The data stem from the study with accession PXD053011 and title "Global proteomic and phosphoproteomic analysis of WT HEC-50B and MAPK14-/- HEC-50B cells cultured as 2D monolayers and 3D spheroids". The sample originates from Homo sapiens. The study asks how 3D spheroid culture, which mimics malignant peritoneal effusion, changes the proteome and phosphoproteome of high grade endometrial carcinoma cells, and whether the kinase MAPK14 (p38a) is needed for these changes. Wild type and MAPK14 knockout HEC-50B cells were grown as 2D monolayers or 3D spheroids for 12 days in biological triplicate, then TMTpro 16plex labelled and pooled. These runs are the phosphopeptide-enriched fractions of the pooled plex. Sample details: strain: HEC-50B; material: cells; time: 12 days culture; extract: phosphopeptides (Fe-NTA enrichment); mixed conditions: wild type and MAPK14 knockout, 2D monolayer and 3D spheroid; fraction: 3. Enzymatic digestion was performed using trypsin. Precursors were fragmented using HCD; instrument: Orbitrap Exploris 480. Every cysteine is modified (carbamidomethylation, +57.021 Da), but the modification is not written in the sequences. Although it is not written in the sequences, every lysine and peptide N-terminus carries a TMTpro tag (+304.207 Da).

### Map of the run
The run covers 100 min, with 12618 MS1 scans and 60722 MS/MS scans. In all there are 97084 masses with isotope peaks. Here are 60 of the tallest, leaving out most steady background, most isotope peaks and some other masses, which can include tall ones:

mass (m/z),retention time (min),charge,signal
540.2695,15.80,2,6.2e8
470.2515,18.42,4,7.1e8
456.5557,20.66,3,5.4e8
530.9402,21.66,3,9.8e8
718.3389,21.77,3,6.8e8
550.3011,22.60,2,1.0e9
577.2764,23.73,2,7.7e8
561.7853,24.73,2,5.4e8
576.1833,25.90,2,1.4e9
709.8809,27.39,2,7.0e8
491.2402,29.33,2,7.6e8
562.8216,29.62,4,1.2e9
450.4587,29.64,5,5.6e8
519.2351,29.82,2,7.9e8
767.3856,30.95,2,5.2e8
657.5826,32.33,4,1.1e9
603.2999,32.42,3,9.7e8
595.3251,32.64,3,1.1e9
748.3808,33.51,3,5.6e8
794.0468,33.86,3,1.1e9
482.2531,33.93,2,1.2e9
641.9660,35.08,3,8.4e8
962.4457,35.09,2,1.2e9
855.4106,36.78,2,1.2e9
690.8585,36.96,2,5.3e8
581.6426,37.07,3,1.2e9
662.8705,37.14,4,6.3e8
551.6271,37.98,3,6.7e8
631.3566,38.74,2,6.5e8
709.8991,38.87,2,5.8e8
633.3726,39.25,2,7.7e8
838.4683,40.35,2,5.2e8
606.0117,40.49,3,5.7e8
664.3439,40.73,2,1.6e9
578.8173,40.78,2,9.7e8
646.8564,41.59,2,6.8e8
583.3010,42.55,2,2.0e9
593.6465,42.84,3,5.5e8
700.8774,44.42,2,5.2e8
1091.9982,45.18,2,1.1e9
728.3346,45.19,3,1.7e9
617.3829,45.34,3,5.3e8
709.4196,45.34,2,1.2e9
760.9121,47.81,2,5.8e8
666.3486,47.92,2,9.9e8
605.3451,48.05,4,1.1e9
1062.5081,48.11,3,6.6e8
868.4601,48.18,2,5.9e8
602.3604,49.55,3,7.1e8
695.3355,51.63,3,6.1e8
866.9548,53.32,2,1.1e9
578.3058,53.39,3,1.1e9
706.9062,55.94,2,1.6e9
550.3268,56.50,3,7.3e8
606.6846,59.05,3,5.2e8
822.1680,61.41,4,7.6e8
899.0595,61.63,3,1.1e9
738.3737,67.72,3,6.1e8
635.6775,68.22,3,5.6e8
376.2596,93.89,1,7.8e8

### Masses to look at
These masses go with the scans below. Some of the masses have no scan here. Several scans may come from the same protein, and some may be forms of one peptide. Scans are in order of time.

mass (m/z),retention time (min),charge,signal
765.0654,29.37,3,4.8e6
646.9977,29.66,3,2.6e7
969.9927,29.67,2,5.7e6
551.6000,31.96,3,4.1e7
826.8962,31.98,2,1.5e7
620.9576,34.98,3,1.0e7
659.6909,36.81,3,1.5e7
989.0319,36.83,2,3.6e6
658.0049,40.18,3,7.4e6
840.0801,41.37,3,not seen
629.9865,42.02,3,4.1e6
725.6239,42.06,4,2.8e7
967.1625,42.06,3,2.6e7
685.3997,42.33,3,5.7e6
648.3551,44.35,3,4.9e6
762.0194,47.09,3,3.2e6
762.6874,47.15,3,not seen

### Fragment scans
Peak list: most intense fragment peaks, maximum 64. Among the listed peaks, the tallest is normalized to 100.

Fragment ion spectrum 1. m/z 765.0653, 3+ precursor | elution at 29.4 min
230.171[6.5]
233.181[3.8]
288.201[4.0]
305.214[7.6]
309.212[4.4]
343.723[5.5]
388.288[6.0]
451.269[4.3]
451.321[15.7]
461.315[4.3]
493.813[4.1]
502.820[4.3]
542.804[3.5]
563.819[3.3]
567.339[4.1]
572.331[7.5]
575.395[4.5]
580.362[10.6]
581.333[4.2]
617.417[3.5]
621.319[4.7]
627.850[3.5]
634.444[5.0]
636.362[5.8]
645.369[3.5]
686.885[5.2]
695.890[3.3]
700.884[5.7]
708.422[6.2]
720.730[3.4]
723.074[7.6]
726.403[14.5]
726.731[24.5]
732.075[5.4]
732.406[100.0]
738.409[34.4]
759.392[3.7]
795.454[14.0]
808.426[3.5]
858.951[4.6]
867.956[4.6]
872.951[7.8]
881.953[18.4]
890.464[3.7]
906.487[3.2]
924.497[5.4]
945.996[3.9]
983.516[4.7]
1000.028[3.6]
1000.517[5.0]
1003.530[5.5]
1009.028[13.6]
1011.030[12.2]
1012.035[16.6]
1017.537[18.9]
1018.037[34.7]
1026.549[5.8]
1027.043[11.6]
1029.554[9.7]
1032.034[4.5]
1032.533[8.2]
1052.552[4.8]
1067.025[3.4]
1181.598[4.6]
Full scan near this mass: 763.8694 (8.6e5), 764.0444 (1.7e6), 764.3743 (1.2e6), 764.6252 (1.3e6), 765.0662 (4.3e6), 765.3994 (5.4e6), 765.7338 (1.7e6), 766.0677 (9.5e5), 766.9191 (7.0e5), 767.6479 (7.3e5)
Proposed peptides:
- RRS[Phospho]QSIEQESQEK (85%)
- RRSQS[Phospho]IEQESQEK (10%)
Peak identities (best match): 305.214 intact tag | 309.212 b2 2+ | 343.723 b3-H3PO4 2+ | 451.269 b5-H3PO4 2+ | 451.321 y1 | 461.315 b1 | 572.331 b7-H3PO4 2+ | 580.362 y2 | 617.417 b2 | 621.319 b7 2+ | 636.362 b8-H3PO4 2+ | 700.884 b9-H3PO4 2+ | 708.422 y3 | 732.406 prec-H3PO4 3+ | 759.392 prec-NH3 3+ | 795.454 y4 | 808.426 b11-H3PO4 2+ | 867.956 y12-H3PO4 2+ | 872.951 b12-H3PO4 2+ | 906.487 y5-H2O | 924.497 y5 | 1052.552 y6 | 1181.598 y7

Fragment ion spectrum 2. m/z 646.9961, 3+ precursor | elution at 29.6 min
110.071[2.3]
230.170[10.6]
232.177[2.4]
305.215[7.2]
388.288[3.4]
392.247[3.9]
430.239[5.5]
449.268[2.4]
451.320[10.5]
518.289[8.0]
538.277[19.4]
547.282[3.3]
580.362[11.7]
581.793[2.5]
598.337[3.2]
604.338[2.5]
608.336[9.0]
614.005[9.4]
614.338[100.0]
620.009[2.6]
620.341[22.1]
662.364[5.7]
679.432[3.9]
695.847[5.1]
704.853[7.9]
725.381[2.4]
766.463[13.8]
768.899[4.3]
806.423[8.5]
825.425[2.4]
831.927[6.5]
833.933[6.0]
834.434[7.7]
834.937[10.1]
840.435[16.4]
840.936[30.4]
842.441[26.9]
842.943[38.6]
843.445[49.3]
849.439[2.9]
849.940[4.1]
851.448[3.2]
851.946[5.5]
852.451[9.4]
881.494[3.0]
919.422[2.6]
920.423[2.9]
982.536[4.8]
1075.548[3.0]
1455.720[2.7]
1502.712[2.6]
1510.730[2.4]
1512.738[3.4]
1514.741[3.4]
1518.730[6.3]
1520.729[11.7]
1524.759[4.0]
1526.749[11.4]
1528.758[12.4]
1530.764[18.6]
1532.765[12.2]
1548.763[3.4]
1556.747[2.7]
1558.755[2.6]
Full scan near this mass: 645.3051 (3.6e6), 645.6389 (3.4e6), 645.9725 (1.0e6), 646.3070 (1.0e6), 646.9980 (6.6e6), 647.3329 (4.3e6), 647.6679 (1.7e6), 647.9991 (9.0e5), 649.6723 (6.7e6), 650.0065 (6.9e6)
Proposed peptides:
- SGS[Phospho]QGRTDSVEK (99%)
Peak identities: 305.215 intact tag | 392.247 b1 | 430.239 b6-H3PO4 2+ | 449.268 b2 | 451.320 y1 | 518.289 b3-H3PO4 | 538.277 b8-H3PO4 2+ | 580.362 y2 | 581.793 b9-H3PO4 2+ | 598.337 y8 2+ | 614.338 prec-H3PO4 3+ | 662.364 y9 2+ | 679.432 y3 | 695.847 b11-H3PO4 2+ | 725.381 y11-H3PO4 2+ | 766.463 y4 | 881.494 y5 | 982.536 y6 | 1075.548 b8-H3PO4

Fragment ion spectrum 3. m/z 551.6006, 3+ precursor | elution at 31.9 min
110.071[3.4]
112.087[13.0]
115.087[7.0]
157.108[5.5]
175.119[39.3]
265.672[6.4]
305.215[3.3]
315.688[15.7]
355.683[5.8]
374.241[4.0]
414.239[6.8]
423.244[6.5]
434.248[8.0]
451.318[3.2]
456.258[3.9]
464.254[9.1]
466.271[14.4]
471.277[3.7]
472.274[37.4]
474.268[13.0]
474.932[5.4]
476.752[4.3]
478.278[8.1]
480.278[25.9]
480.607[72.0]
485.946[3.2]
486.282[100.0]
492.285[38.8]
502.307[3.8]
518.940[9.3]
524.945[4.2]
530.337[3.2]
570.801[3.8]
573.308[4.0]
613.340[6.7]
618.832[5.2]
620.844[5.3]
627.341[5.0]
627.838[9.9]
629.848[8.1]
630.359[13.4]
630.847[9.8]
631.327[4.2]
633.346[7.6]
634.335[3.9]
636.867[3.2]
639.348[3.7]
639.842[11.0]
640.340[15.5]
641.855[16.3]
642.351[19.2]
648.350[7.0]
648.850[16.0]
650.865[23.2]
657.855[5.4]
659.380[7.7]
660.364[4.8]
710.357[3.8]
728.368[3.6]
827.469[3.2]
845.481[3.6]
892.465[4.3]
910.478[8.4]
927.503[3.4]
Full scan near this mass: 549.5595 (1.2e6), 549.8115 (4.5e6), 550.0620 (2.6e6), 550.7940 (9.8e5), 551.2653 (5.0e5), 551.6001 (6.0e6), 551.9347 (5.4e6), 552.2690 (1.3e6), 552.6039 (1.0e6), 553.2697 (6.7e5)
Proposed peptides:
- S[Phospho]RS[Phospho]IDRGLER (90%)
Peak identities: 112.087 imm. R-NH3 | 157.108 y1-H2O | 175.119 y1 | 265.672 b2-H3PO4 2+ | 305.215 intact tag | 315.688 y5 2+ | 456.258 y4-H2O | 464.254 y8-H3PO4 2+ | 474.268 y4 | 518.940 prec-H3PO4 3+ | 530.337 b2-H3PO4 | 613.340 y5-NH3 | 630.359 y5 | 728.368 y6-NH3 | 927.503 y8-H3PO4

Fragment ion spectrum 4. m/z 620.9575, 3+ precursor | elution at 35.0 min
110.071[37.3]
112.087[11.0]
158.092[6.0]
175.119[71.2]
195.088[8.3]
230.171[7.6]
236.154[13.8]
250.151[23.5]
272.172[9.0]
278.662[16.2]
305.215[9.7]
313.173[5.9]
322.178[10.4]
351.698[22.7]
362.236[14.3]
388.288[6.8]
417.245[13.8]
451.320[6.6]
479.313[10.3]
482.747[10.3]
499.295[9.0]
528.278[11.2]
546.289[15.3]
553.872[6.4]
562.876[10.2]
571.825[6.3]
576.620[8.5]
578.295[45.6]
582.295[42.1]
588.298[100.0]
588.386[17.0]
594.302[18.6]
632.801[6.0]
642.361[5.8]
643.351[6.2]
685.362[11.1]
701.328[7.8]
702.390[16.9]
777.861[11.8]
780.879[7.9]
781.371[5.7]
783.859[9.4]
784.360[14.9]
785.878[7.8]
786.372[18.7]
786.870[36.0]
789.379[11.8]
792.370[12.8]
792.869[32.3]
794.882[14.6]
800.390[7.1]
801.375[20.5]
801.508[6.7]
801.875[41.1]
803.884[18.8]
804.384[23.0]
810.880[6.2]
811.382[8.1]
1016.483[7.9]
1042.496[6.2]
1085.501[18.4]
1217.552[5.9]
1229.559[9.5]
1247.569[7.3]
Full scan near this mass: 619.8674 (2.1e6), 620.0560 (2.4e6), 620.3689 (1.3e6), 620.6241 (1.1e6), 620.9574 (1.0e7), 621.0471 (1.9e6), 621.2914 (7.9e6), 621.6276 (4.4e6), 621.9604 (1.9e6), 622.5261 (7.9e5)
Proposed peptides:
- GHGSS[Phospho]SFDRELER (55%)
- GHGSSS[Phospho]FDRELER (35%)
- GHGS[Phospho]SSFDRELER (5%)
Peak identities (best match): 110.071 imm. H | 112.087 imm. R-NH3 | 158.092 y1-NH3 | 175.119 y1 | 195.088 internal HG | 250.151 b2 2+ | 278.662 b3 2+ | 305.215 intact tag | 313.173 b4-H2O 2+ | 322.178 b4 2+ | 351.698 y5 2+ | 362.236 b1 | 417.245 y3 | 482.747 y7 2+ | 499.295 b2 | 528.278 y4-H2O | 546.289 y4 | 588.298 prec-H3PO4 3+ | 632.801 y11-H3PO4 2+ | 643.351 b4 | 685.362 y5-NH3 | 701.328 y12-H3PO4 2+ | 702.390 y5 | 794.882 b12-H3PO4 2+ | 800.390 y6-NH3

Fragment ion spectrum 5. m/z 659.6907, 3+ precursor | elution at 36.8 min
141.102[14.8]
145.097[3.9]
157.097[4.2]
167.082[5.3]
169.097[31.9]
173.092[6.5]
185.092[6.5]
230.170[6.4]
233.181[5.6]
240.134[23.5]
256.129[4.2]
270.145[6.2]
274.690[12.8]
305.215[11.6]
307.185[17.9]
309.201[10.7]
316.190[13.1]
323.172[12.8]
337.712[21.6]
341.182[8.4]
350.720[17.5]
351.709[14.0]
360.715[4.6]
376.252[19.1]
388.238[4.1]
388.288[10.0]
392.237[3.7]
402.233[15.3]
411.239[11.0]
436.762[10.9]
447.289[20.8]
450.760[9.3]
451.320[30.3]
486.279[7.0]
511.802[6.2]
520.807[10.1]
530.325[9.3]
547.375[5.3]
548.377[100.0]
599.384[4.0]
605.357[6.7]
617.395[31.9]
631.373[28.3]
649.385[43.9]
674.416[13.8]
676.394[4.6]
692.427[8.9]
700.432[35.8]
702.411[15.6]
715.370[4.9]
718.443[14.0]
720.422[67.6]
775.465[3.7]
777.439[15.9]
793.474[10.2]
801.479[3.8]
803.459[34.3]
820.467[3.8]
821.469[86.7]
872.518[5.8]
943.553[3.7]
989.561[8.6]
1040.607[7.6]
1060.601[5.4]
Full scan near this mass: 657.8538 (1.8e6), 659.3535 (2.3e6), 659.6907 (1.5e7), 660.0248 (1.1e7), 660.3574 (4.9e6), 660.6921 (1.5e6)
Proposed peptides:
- AATTATPAATTS[Phospho]PK (99%)
Peak identities: 141.102 internal PA-CO | 145.097 internal AT-CO | 169.097 internal PA | 173.092 internal AT | 240.134 internal PAA | 270.145 internal ATP | 274.690 y2 2+ | 305.215 intact tag | 309.201 y3-H3PO4 2+ | 341.182 internal ATPA | 376.252 b1 | 447.289 b2 | 451.320 y1 | 530.325 b3-H2O | 548.377 y2 | 617.395 y3-H3PO4 | 631.373 b4-H2O | 649.385 b4 | 692.427 a5 | 702.411 b5-H2O | 715.370 y3 | 718.443 y4-H3PO4 | 720.422 b5 | 793.474 a6 | 803.459 b6-H2O | 821.469 b6 | 989.561 b8 | 1060.601 b9

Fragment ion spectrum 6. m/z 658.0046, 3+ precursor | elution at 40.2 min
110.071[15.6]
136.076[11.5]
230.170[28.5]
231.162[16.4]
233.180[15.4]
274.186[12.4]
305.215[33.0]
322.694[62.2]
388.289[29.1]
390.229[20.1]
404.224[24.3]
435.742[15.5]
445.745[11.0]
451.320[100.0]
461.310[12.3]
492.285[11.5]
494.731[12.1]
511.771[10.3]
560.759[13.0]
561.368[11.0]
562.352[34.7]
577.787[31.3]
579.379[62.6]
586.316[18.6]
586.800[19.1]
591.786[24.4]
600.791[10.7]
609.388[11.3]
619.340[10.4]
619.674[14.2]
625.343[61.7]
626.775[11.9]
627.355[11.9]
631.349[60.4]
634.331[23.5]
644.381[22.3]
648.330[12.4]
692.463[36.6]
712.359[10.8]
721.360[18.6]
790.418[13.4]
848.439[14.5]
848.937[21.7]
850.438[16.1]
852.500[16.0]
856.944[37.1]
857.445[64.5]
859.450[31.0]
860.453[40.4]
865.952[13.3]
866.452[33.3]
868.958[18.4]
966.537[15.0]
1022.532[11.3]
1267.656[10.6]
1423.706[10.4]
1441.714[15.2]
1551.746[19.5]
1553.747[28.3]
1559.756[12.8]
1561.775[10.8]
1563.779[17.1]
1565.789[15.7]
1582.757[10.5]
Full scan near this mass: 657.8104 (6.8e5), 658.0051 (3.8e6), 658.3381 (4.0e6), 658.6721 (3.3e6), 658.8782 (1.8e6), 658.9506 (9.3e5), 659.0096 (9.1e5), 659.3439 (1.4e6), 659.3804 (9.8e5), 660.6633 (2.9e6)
Proposed peptides:
- RNS[Phospho]YTNCLQK (99%)
Peak identities: 136.076 imm. Y | 231.162 b1 2+ | 305.215 intact tag | 322.694 b3-H3PO4 2+ | 404.224 b4-H3PO4 2+ | 451.320 y1 | 494.731 b5-H2O 2+ | 511.771 b6-H3PO4 2+ | 560.759 b6 2+ | 561.368 y2-H2O | 562.352 y2-NH3 | 579.379 y2 | 591.786 b7-H3PO4 2+ | 625.343 prec-H3PO4 3+ | 644.381 b3-H3PO4 | 648.330 b8-H3PO4 2+ | 692.463 y3 | 712.359 b9-H3PO4 2+ | 852.500 y4 | 966.537 y5 | 1022.532 b6-H3PO4 | 1423.706 b9-H3PO4

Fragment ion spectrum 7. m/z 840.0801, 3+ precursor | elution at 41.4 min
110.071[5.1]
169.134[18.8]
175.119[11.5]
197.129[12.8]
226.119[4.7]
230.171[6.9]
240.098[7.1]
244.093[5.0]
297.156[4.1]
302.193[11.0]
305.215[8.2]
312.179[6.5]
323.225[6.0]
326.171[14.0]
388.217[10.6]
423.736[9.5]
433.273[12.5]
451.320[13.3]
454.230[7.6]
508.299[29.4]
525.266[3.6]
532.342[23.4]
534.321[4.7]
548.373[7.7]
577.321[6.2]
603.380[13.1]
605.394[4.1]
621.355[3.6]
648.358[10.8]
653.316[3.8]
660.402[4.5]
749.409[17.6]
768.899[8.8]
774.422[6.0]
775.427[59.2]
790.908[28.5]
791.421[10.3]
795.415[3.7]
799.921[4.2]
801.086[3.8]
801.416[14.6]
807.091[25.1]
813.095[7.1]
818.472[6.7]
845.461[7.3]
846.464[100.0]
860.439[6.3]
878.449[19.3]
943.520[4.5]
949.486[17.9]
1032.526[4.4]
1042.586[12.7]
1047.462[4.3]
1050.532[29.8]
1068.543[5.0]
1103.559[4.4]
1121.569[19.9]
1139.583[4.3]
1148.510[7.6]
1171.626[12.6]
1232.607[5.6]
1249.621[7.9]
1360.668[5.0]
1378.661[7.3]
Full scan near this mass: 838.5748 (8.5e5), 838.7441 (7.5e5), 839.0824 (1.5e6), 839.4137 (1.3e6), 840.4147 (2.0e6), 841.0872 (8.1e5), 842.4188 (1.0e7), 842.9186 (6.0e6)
Proposed peptides:
- QVAGDAPVEQATAETAS[Phospho]PVHR (99%)
Peak identities: 110.071 imm. H | 169.134 internal PV-CO | 175.119 y1 | 197.129 internal PV | 244.093 internal AGD | 305.215 intact tag | 312.179 y2 | 326.171 internal PVE | 433.273 b1 | 454.230 internal PVEQ | 508.299 y4 | 525.266 internal PVEQA | 532.342 b2 | 577.321 y5-H3PO4 | 603.380 b3 | 648.358 y6-H3PO4 | 660.402 b4 | 749.409 y7-H3PO4 | 775.427 b5 | 818.472 a6 | 846.464 b6 | 878.449 y8-H3PO4 | 943.520 b7 | 949.486 y9-H3PO4 | 1042.586 b8 | 1047.462 y9 | 1050.532 y10-H3PO4 | 1121.569 y11-H3PO4 | 1148.510 y10 | 1171.626 b9 | 1249.621 y12-H3PO4 | 1378.661 y13-H3PO4

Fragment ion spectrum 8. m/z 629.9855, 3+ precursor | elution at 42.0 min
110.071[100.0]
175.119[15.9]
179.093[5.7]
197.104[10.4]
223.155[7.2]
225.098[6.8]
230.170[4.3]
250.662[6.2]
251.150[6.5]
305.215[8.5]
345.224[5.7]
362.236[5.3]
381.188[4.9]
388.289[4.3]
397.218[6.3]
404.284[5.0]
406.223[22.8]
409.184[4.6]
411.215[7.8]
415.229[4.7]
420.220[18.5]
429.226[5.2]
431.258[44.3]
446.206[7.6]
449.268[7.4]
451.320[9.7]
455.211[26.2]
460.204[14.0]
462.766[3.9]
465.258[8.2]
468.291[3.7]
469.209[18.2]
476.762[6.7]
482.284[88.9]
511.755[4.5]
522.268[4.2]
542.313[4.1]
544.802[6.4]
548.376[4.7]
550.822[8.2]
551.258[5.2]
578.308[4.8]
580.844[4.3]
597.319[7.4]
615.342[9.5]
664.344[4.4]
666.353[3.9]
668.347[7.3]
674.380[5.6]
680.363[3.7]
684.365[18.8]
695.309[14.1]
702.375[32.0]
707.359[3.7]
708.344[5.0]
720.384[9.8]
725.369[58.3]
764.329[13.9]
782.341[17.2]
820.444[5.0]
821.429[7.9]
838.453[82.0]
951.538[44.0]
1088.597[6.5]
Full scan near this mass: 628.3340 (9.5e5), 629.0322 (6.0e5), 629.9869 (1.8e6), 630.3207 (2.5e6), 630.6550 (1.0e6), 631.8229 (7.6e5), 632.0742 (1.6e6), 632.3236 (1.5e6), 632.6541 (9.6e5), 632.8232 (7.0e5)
Proposed peptides:
- GS[Phospho]PSSHLLGADHGLR (98%)
Peak identities: 110.071 imm. H | 175.119 y1 | 197.104 internal SH-CO | 223.155 internal HL-CO | 225.098 internal SH | 251.150 internal HL | 305.215 intact tag | 345.224 y3 | 362.236 b1 | 409.184 internal PSSH | 411.215 y8-NH3 2+ | 420.220 b6-H3PO4 2+ | 431.258 b2-H3PO4 | 460.204 b6-H2O 2+ | 465.258 y4-NH3 | 469.209 b6 2+ | 476.762 b7-H3PO4 2+ | 482.284 y4 | 522.268 internal PSSHL | 544.802 y10 2+ | 615.342 b4-H3PO4 | 668.347 y6 | 680.363 y13 2+ | 695.309 b4-H2O | 702.375 b5-H3PO4 | 707.359 y7-H2O | 708.344 y7-NH3 | 725.369 y7 | 782.341 b5-H2O | 820.444 y8-H2O | 821.429 y8-NH3 | 838.453 y8 | 951.538 y9 | 1088.597 y10

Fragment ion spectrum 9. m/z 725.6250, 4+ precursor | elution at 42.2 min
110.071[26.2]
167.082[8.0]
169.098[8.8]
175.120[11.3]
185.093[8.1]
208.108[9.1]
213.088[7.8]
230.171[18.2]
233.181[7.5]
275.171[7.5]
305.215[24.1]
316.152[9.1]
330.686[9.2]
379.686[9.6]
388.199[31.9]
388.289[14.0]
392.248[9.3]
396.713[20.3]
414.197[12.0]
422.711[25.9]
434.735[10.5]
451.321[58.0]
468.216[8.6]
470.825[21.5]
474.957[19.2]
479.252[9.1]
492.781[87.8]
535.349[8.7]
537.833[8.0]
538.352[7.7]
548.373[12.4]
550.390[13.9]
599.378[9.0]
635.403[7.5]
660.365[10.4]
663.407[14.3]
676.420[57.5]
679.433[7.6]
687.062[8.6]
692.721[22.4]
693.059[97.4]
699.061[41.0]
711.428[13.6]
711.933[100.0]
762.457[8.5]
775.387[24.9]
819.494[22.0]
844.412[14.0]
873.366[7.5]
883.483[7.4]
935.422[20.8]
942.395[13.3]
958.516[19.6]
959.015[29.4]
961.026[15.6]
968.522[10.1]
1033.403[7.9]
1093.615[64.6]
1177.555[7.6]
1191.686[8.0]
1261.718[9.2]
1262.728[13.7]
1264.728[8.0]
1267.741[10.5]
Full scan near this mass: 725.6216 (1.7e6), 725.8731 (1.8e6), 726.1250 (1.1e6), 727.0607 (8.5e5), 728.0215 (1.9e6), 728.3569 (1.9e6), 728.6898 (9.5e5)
Proposed peptides:
- SAS[Phospho]QDCIETTPGAQEGKK (95%)
Peak identities: 305.215 intact tag | 392.248 b1 | 451.321 y1 | 470.825 y3 2+ | 474.957 y8 3+ | 535.349 y4 2+ | 599.378 y5 2+ | 660.365 b4-H3PO4 | 663.407 y7 2+ | 711.933 y8 2+ | 762.457 y9 2+ | 775.387 b5-H3PO4 | 873.366 b5 | 935.422 b6-H3PO4 | 1033.403 b6 | 1177.555 b8-H3PO4

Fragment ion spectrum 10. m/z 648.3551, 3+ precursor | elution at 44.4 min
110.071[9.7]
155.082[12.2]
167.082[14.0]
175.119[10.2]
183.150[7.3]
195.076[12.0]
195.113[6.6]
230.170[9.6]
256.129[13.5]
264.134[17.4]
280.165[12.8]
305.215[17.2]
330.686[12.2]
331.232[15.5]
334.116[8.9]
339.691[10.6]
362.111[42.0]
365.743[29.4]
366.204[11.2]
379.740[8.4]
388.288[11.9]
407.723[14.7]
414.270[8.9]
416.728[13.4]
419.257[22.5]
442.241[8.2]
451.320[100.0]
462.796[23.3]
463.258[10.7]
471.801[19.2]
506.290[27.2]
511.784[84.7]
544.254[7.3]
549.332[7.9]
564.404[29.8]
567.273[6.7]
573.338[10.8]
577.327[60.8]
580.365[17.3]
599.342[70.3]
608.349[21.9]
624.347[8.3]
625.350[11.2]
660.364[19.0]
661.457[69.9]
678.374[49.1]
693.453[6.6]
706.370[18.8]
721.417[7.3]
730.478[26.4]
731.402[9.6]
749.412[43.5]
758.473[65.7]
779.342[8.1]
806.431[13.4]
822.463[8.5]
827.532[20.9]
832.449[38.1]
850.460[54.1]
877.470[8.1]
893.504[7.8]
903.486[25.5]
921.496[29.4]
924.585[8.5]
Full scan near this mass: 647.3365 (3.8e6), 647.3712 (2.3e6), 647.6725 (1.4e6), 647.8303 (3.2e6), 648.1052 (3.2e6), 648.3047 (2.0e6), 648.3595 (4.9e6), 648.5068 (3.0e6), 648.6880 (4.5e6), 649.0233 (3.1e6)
Proposed peptides:
- NSATATAPPS[Phospho]PLK (99%)
Peak identities: 195.113 internal PP | 305.215 intact tag | 331.232 y3 2+ | 362.111 internal PPS[Phospho] | 365.743 y4-H3PO4 2+ | 414.270 y5-H3PO4 2+ | 419.257 b1 | 451.320 y1 | 462.796 y6-H3PO4 2+ | 463.258 y5 2+ | 506.290 b2 | 511.784 y6 2+ | 549.332 a3 | 564.404 y2 | 577.327 b3 | 660.364 b4-H2O | 661.457 y3 | 678.374 b4 | 721.417 a5 | 730.478 y4-H3PO4 | 731.402 b5-H2O | 749.412 b5 | 822.463 a6 | 827.532 y5-H3PO4 | 832.449 b6-H2O | 850.460 b6 | 893.504 a7 | 903.486 b7-H2O | 921.496 b7 | 924.585 y6-H3PO4

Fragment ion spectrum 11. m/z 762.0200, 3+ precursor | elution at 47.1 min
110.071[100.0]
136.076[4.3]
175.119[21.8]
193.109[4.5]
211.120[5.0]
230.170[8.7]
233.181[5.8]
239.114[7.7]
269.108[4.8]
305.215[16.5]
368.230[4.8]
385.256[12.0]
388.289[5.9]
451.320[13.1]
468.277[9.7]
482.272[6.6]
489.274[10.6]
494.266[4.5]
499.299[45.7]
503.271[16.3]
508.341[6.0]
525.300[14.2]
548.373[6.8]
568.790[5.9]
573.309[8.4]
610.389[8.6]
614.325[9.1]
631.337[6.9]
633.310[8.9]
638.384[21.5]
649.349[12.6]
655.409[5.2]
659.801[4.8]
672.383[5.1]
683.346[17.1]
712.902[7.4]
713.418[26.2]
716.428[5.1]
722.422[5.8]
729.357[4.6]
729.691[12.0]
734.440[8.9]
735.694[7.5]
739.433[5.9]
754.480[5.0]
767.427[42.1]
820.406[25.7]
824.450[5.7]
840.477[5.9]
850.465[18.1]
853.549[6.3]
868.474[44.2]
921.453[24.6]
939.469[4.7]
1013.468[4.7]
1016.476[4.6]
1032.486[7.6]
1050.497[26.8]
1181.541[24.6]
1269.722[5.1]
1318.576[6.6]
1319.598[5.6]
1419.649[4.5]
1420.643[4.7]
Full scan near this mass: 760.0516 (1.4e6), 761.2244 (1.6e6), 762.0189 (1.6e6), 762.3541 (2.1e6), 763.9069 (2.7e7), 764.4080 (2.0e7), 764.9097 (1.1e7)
Proposed peptides:
- YGLETHMETHS[Phospho]DNPLR (99%)
Peak identities: 110.071 imm. H | 136.076 imm. Y | 175.119 y1 | 211.120 internal TH-CO | 239.114 internal TH | 269.108 internal HM | 305.215 intact tag | 368.230 y3-NH3 | 385.256 y3 | 468.277 b1 | 482.272 y4-NH3 | 494.266 b6-H2O 2+ | 499.299 y4 | 503.271 b6 2+ | 525.300 b2 | 568.790 b7 2+ | 610.389 a3 | 614.325 y5 | 633.310 b8 2+ | 638.384 b3 | 659.801 y11-H3PO4 2+ | 683.346 y6-H3PO4 | 729.357 prec-H3PO4 3+ | 739.433 a4 | 767.427 b4 | 820.406 y7-H3PO4 | 840.477 a5 | 850.465 b5-H2O | 868.474 b5 | 921.453 y8-H3PO4 | 1050.497 y9-H3PO4 | 1181.541 y10-H3PO4 | 1419.649 y12-H3PO4 | 1420.643 y12-H3PO4 M+1

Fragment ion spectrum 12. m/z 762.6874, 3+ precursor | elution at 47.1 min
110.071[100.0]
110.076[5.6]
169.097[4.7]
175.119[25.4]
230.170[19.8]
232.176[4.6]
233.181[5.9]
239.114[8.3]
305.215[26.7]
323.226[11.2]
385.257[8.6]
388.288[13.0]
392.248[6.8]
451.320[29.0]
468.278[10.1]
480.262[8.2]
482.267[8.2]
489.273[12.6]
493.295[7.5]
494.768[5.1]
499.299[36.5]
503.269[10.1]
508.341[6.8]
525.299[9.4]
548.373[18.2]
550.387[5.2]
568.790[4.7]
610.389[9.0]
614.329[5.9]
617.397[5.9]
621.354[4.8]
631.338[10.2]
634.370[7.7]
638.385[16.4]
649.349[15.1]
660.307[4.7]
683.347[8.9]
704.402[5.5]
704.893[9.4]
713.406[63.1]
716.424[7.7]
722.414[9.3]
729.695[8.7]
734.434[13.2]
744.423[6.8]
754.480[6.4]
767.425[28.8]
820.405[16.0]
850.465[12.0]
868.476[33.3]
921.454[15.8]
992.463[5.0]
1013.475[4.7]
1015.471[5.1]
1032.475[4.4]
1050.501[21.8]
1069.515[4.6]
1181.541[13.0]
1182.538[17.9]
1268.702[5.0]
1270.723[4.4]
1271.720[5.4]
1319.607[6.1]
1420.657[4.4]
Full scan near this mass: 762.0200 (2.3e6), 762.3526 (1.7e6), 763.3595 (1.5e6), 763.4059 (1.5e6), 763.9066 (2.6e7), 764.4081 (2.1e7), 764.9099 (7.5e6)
Proposed peptides:
- YGLETHMETHS[Phospho]DNPLR picked at isotope +2 (98%)
Peak identities: 110.071 imm. H | 175.119 y1 | 239.114 internal TH | 305.215 intact tag | 385.257 y3 | 468.278 b1 | 499.299 y4 | 503.269 b6 2+ | 525.299 b2 | 568.790 b7 2+ | 610.389 a3 | 614.329 y5 | 638.385 b3 | 683.347 y6-H3PO4 | 767.425 b4 | 820.405 y7-H3PO4 | 850.465 b5-H2O | 868.476 b5 | 921.454 y8-H3PO4 | 1050.501 y9-H3PO4 | 1181.541 y10-H3PO4 | 1182.538 y10-H3PO4 M+1

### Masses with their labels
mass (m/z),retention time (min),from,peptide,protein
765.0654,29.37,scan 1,RRS[Phospho]QSIEQESQEK (site uncertain),PRPF38B
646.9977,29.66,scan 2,SGS[Phospho]QGRTDSVEK,PRPF38B
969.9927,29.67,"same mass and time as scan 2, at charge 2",SGS[Phospho]QGRTDSVEK,PRPF38B
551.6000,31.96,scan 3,S[Phospho]RS[Phospho]IDRGLER,PRPF38B
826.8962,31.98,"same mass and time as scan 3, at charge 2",S[Phospho]RS[Phospho]IDRGLER,PRPF38B
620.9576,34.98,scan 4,GHGSS[Phospho]SFDRELER (site uncertain),PRPF38B
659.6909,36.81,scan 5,AATTATPAATTS[Phospho]PK,RREB1
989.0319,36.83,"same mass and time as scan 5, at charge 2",AATTATPAATTS[Phospho]PK,RREB1
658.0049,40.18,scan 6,RNS[Phospho]YTNCLQK,RREB1
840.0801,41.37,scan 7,QVAGDAPVEQATAETAS[Phospho]PVHR,RREB1
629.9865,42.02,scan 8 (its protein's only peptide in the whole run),GS[Phospho]PSSHLLGADHGLR,PRPF40B (rests on one peptide)
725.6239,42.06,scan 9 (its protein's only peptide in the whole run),SAS[Phospho]QDCIETTPGAQEGKK,APBA2 (rests on one peptide)
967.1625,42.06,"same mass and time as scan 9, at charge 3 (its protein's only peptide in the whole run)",SAS[Phospho]QDCIETTPGAQEGKK,APBA2 (rests on one peptide)
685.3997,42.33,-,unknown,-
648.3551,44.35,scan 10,NSATATAPPS[Phospho]PLK,RREB1
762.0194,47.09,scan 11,YGLETHMETHS[Phospho]DNPLR,RREB1
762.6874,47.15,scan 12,YGLETHMETHS[Phospho]DNPLR picked at isotope +2,RREB1

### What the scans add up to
- Scans 1, 2, 3 and 4: 4 peptides of Pre-mRNA-splicing factor 38B (PRPF38B, Q5VTL8). These scans cover residues 285-297, 318-327, 473-484 and 525-537 of its 546 residues.
- Scans 5, 6, 7, 10, 11 and 12: 5 peptides of Ras-responsive element-binding protein 1 (RREB1, Q92766). These scans cover residues 152-164, 221-236, 1111-1124, 1236-1245 and 1304-1324 of its 1687 residues.